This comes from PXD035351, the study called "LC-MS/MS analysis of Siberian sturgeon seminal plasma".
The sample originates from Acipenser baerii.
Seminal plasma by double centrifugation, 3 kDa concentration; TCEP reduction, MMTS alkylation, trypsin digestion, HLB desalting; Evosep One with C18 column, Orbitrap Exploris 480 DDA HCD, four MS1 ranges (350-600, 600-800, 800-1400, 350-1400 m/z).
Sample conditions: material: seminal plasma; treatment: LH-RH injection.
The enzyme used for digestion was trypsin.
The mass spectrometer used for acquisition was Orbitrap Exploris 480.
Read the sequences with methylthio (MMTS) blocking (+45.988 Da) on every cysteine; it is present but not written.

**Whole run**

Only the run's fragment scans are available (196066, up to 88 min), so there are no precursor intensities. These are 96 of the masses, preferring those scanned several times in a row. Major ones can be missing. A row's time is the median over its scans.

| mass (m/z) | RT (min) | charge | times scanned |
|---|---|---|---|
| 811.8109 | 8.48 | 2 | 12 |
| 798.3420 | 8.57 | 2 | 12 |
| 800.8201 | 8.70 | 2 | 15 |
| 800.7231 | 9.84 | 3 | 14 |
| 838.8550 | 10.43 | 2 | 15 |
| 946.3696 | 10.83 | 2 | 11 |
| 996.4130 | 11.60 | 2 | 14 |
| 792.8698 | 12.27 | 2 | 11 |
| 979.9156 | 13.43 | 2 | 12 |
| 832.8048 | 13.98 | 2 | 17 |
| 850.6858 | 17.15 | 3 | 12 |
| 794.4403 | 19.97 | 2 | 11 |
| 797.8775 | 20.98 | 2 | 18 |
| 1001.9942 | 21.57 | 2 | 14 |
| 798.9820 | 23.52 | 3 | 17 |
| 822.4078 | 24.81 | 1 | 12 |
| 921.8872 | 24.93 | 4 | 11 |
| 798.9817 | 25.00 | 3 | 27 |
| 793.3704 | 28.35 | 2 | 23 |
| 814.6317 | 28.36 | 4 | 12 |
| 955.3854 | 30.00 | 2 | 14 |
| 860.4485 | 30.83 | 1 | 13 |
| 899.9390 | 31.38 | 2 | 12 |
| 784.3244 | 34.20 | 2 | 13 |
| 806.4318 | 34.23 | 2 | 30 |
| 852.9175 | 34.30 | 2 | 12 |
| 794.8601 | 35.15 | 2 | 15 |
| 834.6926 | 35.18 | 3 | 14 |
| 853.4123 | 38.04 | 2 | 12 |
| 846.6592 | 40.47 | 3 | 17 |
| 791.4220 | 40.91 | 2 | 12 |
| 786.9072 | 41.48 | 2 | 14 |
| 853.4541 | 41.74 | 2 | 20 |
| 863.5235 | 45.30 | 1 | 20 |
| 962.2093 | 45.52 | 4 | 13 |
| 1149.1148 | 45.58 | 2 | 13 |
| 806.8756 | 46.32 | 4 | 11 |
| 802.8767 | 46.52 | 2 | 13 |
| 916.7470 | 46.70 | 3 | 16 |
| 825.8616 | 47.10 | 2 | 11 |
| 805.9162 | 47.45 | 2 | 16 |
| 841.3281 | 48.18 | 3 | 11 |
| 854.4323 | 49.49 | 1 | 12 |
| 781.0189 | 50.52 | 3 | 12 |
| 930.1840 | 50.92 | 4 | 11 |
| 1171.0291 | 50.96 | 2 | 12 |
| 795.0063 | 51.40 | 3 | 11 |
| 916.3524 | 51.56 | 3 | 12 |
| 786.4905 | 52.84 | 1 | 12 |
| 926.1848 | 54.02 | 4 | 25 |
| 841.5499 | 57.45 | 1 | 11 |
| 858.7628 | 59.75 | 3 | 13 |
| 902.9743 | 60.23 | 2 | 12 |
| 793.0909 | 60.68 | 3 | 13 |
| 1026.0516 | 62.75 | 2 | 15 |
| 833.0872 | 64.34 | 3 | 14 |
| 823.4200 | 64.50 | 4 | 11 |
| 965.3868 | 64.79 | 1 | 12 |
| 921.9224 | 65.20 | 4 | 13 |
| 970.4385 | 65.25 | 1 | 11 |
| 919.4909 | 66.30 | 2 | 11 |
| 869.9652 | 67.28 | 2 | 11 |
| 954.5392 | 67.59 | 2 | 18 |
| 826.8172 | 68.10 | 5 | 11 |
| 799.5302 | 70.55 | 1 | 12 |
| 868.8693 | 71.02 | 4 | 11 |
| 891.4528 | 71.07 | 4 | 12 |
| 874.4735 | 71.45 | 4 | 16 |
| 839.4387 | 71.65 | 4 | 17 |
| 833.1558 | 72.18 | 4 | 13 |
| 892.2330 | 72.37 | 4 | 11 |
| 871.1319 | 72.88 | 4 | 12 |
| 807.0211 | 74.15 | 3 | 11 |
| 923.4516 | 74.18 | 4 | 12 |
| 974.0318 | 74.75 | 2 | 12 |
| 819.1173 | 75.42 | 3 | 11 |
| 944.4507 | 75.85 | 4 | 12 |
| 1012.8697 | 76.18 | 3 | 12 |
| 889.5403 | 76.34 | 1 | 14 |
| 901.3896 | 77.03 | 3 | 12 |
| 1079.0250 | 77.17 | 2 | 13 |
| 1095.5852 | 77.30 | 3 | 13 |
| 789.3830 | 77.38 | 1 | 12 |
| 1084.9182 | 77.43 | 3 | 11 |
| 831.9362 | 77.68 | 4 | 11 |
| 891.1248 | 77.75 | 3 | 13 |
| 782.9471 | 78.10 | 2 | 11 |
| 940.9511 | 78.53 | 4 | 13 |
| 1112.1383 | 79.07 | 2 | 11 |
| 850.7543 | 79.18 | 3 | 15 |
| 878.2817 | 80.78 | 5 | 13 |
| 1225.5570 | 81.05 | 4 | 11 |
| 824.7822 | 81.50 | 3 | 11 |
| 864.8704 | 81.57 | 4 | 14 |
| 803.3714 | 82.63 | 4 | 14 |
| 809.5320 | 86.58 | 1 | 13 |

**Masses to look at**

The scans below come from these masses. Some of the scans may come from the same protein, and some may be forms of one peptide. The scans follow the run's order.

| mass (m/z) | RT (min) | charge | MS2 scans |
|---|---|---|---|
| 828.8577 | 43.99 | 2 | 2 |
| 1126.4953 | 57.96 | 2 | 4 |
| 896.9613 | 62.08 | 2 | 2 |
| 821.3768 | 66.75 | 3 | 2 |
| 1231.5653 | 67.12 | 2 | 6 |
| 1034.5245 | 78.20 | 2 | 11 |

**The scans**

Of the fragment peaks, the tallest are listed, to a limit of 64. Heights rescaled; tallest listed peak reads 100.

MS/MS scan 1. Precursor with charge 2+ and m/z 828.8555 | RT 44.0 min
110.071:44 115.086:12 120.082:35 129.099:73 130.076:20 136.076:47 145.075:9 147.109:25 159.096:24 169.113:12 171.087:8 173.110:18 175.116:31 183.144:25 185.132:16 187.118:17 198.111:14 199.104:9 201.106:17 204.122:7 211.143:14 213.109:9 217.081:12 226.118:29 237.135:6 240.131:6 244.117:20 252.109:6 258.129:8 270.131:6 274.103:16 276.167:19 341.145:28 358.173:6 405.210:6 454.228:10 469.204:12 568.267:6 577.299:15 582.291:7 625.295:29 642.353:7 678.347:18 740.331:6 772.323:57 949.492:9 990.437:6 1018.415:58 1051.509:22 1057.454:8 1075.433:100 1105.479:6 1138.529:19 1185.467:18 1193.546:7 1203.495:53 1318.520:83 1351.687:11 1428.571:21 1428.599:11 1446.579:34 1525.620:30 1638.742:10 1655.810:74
Labelled peaks: 276.167 y2 +TR; 405.210 y3 +E; 568.267 y4 +Y; 625.295 y5 +G; 1018.415 y8 +PCF; 1075.433 y9 +G; 1203.495 y10 +Q; 1318.520 y11 +D; 1446.579 y12 +Q; 772.323 y13^2+ +P; 211.143 b2 +LP; 454.228 b4 +QD; 582.291 b5 +Q; 1428.571 y12-H2O; 1525.620 y13-H2O; 226.118 int(PQ); 341.145 int(PQD); 469.204 int(PQDQ); 120.082 immonium F; 136.076 immonium Y
Best hit: LPQDQGPCFGYETR 99%
Source protein: Protein AMBP (EOD39_19820, A0A444U0C9, Acipenser ruthenus)

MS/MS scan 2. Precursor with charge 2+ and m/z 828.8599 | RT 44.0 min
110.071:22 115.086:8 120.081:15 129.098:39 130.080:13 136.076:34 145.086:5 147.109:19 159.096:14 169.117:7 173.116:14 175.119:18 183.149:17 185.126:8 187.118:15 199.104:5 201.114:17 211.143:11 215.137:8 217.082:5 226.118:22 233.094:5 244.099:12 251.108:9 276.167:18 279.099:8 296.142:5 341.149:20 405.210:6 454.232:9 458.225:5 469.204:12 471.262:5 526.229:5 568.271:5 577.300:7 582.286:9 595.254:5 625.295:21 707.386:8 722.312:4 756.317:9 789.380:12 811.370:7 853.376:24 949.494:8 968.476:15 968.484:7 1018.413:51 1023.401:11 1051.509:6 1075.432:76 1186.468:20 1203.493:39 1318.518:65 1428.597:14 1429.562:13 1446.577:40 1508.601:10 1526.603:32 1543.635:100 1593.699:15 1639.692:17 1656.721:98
The same precursor as scan 1 and at about the same time. Shared peaks include scan 1's y3, y4, y5, y8, y9, y10, y11 and y12.
Labelled peaks: 175.119 y1 +R; 276.167 y2 +T; 405.210 y3 +E; 568.271 y4 +Y; 625.295 y5 +G; 1018.413 y8 +PCF; 1075.432 y9 +G; 1203.493 y10 +Q; 1318.518 y11 +D; 1446.577 y12 +Q; 1543.635 y13 +P; 211.143 b2 +LP; 454.232 b4 +QD; 582.286 b5 +Q; 1186.468 y10-NH3; 1429.562 y12-NH3; 1526.603 y13-NH3; 183.149 a2; 1656.721 parent; 226.118 int(PQ); 469.204 int(PQDQ); 526.229 int(PQDQG); 120.081 immonium F; 136.076 immonium Y
Best hit: LPQDQGPCFGYETR 99%
Source protein: Protein AMBP (EOD39_19820, A0A444U0C9, Acipenser ruthenus)

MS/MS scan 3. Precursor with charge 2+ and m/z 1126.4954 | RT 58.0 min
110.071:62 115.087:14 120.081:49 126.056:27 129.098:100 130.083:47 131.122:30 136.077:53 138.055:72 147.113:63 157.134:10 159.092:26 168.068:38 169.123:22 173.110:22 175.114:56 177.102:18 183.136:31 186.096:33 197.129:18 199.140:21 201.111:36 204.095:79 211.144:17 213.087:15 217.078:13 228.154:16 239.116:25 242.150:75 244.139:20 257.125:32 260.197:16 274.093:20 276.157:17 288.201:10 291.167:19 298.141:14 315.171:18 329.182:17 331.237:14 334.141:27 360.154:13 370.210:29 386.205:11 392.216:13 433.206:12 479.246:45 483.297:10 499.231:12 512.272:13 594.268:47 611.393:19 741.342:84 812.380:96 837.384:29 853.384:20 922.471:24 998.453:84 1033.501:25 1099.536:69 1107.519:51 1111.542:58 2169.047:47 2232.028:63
Labelled peaks: 147.113 y1 +K; 291.167 y3 +SG; 392.216 y4 +T; 479.246 y5 +S; 594.268 y6 +D; 741.342 y7 +F; 812.380 y8 +A; 998.453 y9 +W; 1111.542 y10 +L; 242.150 b2 +IQ; 329.182 b3 +S; 386.205 b4 +G; 334.141 int(AFD); 360.154 int(QSGS); 120.081 immonium F; 159.092 immonium W
Best hit: IQSGSCTTSTELWAFDSTSGK 99%
Source protein: Protein AMBP (EOD39_19820, A0A444U0C9, Acipenser ruthenus)

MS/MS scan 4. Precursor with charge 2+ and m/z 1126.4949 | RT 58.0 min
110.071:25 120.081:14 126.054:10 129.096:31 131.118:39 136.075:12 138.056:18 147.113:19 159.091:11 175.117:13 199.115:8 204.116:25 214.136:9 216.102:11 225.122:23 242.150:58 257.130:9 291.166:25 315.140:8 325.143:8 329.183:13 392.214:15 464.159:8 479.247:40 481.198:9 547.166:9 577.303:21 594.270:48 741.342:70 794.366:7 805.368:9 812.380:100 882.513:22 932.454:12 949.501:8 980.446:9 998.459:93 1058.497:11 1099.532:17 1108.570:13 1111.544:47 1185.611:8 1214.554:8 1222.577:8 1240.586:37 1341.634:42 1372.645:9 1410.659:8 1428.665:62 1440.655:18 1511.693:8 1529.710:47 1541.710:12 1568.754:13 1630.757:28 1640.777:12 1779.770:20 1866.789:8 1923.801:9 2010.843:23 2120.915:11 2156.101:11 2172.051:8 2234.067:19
The same precursor as scan 3 and at about the same time. The peaks in common include that scan's y3, y4, y5, y6, y7, y8, y9 and y10.
Labelled peaks: 147.113 y1 +K; 291.166 y3 +SG; 392.214 y4 +T; 479.247 y5 +S; 594.270 y6 +D; 741.342 y7 +F; 812.380 y8 +A; 998.459 y9 +W; 1111.544 y10 +L; 1240.586 y11 +E; 1341.634 y12 +T; 1428.665 y13 +S; 1529.710 y14 +T; 1630.757 y15 +T; 1779.770 y16 +C; 1866.789 y17 +S; 1923.801 y18 +G; 2010.843 y19 +S; 242.150 b2 +IQ; 329.183 b3 +S; 794.366 y8-H2O; 980.446 y9-H2O; 1222.577 y11-H2O; 1410.659 y13-H2O; 1511.693 y14-H2O; 225.122 b2-NH3; 120.081 immonium F; 159.091 immonium W
Best hit: IQSGSCTTSTELWAFDSTSGK 99%
Source protein: Protein AMBP (EOD39_19820, A0A444U0C9, Acipenser ruthenus)

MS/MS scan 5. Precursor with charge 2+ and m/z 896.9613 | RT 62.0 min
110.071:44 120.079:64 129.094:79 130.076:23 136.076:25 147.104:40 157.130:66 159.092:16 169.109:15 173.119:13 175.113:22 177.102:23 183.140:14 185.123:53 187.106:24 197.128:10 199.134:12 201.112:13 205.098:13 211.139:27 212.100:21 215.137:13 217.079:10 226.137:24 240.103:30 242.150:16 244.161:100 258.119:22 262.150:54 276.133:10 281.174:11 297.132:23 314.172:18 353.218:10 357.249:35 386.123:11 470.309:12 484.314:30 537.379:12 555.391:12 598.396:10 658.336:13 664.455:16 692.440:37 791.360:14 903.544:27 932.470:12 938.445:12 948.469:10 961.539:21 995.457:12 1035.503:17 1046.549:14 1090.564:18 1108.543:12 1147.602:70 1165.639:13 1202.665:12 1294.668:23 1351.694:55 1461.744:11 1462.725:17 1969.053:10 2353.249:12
Labelled peaks: 357.249 y3 +LPK; 598.396 y5 +QI; 961.539 y8 +DTF; 1147.602 y10 +GE; 1294.668 y11 +F; 1351.694 y12 +G; 314.172 b3 +ALE; 1461.744 y13-H2O; 1462.725 y13-NH3; 120.079 immonium F
Best hit: ALEQGFGEDTFQILPK 99%
Source protein: Protein AMBP (EOD39_19820, A0A444U0C9, Acipenser ruthenus)

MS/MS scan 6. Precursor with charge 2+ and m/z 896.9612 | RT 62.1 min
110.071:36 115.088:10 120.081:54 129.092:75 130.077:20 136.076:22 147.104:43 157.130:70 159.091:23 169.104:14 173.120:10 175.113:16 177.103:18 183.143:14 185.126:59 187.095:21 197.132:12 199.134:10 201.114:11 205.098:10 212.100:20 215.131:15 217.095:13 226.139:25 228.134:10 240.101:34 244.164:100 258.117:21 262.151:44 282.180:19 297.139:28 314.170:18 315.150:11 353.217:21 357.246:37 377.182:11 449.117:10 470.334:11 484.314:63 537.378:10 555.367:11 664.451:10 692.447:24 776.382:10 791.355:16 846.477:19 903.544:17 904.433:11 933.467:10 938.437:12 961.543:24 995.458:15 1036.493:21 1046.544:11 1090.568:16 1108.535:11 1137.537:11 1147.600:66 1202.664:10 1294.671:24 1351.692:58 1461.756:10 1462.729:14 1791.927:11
Same precursor as scan 5 and at about the same time. Shared peaks include scan 5's b3, y3, y8, y10, y11 and y12.
Labelled peaks: 244.164 y2 +PK; 357.246 y3 +L; 470.334 y4 +I; 961.543 y8; 1090.568 y9 +E; 1147.600 y10 +G; 1294.671 y11 +F; 1351.692 y12 +G; 185.126 b2 +AL; 314.170 b3 +E; 1461.756 y13-H2O; 1462.729 y13-NH3; 377.182 int(TFQ); 120.081 immonium F
Best hit: ALEQGFGEDTFQILPK 99%
Source protein: Protein AMBP (EOD39_19820, A0A444U0C9, Acipenser ruthenus)

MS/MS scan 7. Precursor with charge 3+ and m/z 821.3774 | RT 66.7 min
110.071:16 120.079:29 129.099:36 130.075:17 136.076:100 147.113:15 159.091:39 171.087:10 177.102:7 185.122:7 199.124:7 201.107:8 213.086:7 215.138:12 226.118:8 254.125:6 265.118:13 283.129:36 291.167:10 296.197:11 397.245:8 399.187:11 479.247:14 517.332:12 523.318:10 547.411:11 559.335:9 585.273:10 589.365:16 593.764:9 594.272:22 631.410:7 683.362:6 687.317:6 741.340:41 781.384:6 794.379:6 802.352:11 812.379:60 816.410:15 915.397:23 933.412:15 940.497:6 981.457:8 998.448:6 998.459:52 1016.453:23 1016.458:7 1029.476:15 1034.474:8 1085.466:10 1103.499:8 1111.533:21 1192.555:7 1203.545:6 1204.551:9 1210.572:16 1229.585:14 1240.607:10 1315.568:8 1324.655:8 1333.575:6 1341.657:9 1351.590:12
Against scan 3, this peptide measures about 210.13 Da heavier. Recurring here: scan 3's y1, y3, y5, y6, y7, y8, y9 and y10.
Labelled peaks: 147.113 y1 +K; 291.167 y3 +SG; 479.247 y5 +ST; 594.272 y6 +D; 741.340 y7 +F; 812.379 y8 +A; 998.459 y9 +W; 1111.533 y10 +L; 1240.607 y11 +E; 1341.657 y12 +T; 683.362 b7; 933.412 b9 +CT; 1034.474 b10 +T; 1351.590 b13 +STE; 794.379 y8-H2O; 915.397 b9-H2O; 1016.453 b10-H2O; 1103.499 b11-H2O; 1204.551 b12-H2O; 1333.575 b13-H2O; 120.079 immonium F; 159.091 immonium W
Best hit: LPIQSGSCTTSTELWAFDSTSGK 99%
Source protein: Protein AMBP (EOD39_19820, A0A444U0C9, Acipenser ruthenus)

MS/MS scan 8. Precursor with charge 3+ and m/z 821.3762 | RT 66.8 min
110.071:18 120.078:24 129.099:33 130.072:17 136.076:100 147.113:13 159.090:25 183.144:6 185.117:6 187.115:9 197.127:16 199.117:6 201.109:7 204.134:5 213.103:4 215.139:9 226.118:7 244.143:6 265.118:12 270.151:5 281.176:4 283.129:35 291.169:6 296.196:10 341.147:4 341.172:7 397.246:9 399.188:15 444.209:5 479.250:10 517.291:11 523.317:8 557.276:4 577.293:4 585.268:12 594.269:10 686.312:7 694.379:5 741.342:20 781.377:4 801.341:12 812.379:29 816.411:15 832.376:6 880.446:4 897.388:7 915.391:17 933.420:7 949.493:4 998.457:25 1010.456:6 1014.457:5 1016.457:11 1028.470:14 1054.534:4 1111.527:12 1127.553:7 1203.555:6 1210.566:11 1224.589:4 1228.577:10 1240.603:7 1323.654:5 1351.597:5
The same precursor as scan 7 and at about the same time. The peaks in common include scan 7's y3, y5, y6, y7, y8, y9, y10 and y11.
Labelled peaks: 147.113 y1 +K; 204.134 y2 +G; 291.169 y3 +S; 479.250 y5 +ST; 594.269 y6 +D; 741.342 y7 +F; 812.379 y8 +A; 998.457 y9 +W; 1111.527 y10 +L; 1240.603 y11 +E; 832.376 b8; 933.420 b9 +T; 1351.597 b13; 915.391 b9-H2O; 1016.457 b10-H2O; 120.078 immonium F; 159.090 immonium W
Best hit: LPIQSGSCTTSTELWAFDSTSGK 99%
Source protein: Protein AMBP (EOD39_19820, A0A444U0C9, Acipenser ruthenus)

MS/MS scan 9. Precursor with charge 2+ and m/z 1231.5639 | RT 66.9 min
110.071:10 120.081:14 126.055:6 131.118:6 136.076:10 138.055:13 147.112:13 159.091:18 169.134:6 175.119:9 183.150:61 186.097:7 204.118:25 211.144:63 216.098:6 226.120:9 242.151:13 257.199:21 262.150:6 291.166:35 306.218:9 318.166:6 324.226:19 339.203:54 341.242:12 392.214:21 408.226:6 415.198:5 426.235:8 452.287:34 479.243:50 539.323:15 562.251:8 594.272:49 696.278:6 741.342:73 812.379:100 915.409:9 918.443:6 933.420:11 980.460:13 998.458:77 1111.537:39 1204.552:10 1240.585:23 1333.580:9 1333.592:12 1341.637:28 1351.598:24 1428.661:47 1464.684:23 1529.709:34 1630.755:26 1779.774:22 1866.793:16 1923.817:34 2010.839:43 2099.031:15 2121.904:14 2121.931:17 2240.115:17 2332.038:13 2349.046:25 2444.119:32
The same neutral mass as scan 7, at another charge and at about the same time. Shared peaks include scan 7's y5, y6, y7, y8, y9, y10, y11 and y12.
Labelled peaks: 147.112 y1 +K; 291.166 y3 +SG; 392.214 y4 +T; 479.243 y5 +S; 594.272 y6 +D; 741.342 y7 +F; 812.379 y8 +A; 998.458 y9 +W; 1111.537 y10 +L; 1240.585 y11 +E; 1341.637 y12 +T; 1428.661 y13 +S; 1529.709 y14 +T; 1630.755 y15 +T; 1779.774 y16 +C; 1866.793 y17 +S; 1923.817 y18 +G; 2010.839 y19 +S; 2349.046 y22 +PIQ; 211.144 b2 +LP; 324.226 b3 +I; 452.287 b4 +Q; 539.323 b5 +S; 933.420 b9; 1351.598 b13; 1464.684 b14 +L; 980.460 y9-H2O; 2121.904 y20-NH3; 2332.038 y22-NH3; 306.218 b3-H2O; 915.409 b9-H2O; 1204.552 b12-H2O; 1333.580 b13-H2O; 183.150 a2; 216.098 int(QS); 242.151 int(IQ); 339.203 int(PIQ); 426.235 int(PIQS); 120.081 immonium F; 159.091 immonium W
Best hit: LPIQSGSCTTSTELWAFDSTSGK 99%
Source protein: Protein AMBP (EOD39_19820, A0A444U0C9, Acipenser ruthenus)

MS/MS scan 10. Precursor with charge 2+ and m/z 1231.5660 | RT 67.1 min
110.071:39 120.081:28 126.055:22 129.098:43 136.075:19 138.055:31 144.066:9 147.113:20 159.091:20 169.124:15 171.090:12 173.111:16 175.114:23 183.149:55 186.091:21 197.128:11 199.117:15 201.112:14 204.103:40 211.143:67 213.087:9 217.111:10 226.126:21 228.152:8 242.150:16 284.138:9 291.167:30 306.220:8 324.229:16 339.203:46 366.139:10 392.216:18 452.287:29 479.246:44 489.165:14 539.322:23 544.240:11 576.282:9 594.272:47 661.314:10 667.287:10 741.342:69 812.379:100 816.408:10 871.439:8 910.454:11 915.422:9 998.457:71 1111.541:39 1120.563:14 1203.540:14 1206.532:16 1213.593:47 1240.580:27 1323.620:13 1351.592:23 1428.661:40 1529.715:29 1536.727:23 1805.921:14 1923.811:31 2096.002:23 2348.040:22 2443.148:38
Same precursor as scan 9 and at about the same time. The peaks in common include that scan's y7, y8, y9, y10, y11, y13, y14 and y18.
Labelled peaks: 147.113 y1 +K; 291.167 y3 +SG; 392.216 y4 +T; 479.246 y5 +S; 594.272 y6 +D; 741.342 y7 +F; 812.379 y8 +A; 998.457 y9 +W; 1111.541 y10 +L; 1240.580 y11 +E; 1428.661 y13 +ST; 1529.715 y14 +T; 1923.811 y18; 211.143 b2 +LP; 324.229 b3 +I; 452.287 b4 +Q; 539.322 b5 +S; 1351.592 b13; 1323.620 y12-H2O; 306.220 b3-H2O; 183.149 a2; 242.150 int(IQ); 339.203 int(PIQ); 120.081 immonium F; 159.091 immonium W
Best hit: LPIQSGSCTTSTELWAFDSTSGK 99%
Source protein: Protein AMBP (EOD39_19820, A0A444U0C9, Acipenser ruthenus)

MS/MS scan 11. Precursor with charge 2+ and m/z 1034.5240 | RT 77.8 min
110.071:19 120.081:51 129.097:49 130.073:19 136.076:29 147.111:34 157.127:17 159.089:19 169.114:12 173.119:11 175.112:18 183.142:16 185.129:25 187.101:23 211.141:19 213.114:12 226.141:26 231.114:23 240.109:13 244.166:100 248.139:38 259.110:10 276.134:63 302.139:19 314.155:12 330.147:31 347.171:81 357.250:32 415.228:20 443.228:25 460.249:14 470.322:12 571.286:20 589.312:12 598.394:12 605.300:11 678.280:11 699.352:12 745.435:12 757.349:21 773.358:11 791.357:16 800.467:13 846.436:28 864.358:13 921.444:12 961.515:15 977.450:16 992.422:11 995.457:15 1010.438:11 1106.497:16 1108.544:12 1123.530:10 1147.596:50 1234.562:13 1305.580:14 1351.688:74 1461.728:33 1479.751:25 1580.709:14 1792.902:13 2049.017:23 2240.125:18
Compared with scan 5, this peptide measures about 275.13 Da heavier. Shared peaks include scan 5's y3, y5, y10 and y12.
Labelled peaks: 147.111 y1 +K; 244.166 y2 +P; 357.250 y3 +L; 598.394 y5 +QI; 1147.596 y10; 1351.688 y12 +GF; 1479.751 y13 +Q; 1792.902 y16 +ALE; 276.134 b2 +QF; 347.171 b3 +A; 460.249 b4 +L; 921.444 b8; 1461.728 y13-H2O; 259.110 b2-NH3; 330.147 b3-NH3; 443.228 b4-NH3; 571.286 b5-H2O; 699.352 b6-H2O; 757.349 b7-NH3; 1305.580 b12-H2O; 1580.709 b14-H2O; 248.139 a2; 185.129 int(AL); 120.081 immonium F
Best hit: QFALEQGFGEDTFQILPK 99%
Source protein: Protein AMBP (EOD39_19820, A0A444U0C9, Acipenser ruthenus)

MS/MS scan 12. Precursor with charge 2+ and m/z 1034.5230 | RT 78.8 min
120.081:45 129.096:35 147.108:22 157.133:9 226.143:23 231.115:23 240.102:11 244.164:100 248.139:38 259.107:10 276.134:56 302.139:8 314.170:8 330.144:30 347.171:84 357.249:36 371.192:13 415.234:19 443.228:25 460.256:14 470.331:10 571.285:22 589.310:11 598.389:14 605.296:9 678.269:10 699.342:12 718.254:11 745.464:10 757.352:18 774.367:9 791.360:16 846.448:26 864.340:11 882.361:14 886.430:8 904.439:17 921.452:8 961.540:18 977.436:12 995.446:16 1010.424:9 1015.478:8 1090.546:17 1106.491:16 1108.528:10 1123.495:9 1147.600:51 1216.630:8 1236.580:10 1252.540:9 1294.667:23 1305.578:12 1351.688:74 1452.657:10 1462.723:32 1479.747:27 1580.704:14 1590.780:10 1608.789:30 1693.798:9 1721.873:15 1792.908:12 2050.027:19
The same precursor as scan 11. The peaks in common include scan 11's b8, y2, y3, y5, y10, y12, y13 and y16.
Labelled peaks: 244.164 y2 +PK; 357.249 y3 +L; 470.331 y4 +I; 598.389 y5 +Q; 745.464 y6 +F; 961.540 y8 +DT; 1147.600 y10 +GE; 1294.667 y11 +F; 1351.688 y12 +G; 1479.747 y13 +Q; 1608.789 y14 +E; 1721.873 y15 +L; 1792.908 y16 +A; 276.134 b2 +QF; 347.171 b3 +A; 460.256 b4 +L; 921.452 b8; 1462.723 y13-NH3; 1590.780 y14-H2O; 259.107 b2-NH3; 330.144 b3-NH3; 443.228 b4-NH3; 571.285 b5-H2O; 699.342 b6-H2O; 757.352 b7-NH3; 1305.578 b12-H2O; 1580.704 b14-H2O; 1693.798 b15-H2O; 248.139 a2; 314.170 int(ALE); 371.192 int(LEQ); 120.081 immonium F
Best hit: QFALEQGFGEDTFQILPK 99%
Source protein: Protein AMBP (EOD39_19820, A0A444U0C9, Acipenser ruthenus)

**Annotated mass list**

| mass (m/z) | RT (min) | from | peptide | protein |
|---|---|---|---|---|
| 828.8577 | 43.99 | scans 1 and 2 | LPQDQGPCFGYETR | Protein AMBP (A0A444U0C9) |
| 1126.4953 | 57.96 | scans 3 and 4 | IQSGSCTTSTELWAFDSTSGK | Protein AMBP (A0A444U0C9) |
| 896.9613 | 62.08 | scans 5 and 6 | ALEQGFGEDTFQILPK | Protein AMBP (A0A444U0C9) |
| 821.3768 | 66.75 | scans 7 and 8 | LPIQSGSCTTSTELWAFDSTSGK | Protein AMBP (A0A444U0C9) |
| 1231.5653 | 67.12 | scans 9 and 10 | LPIQSGSCTTSTELWAFDSTSGK | Protein AMBP (A0A444U0C9) |
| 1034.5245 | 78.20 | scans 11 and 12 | QFALEQGFGEDTFQILPK | Protein AMBP (A0A444U0C9) |

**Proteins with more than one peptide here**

- Scans 1, 2, 3, 4, 5, 6, 7, 8, 9, 10, 11 and 12: 5 peptides of Protein AMBP (EOD39_19820, A0A444U0C9, Acipenser ruthenus). These scans cover residues 33-50, 56-69 and 112-134 of its 201 residues.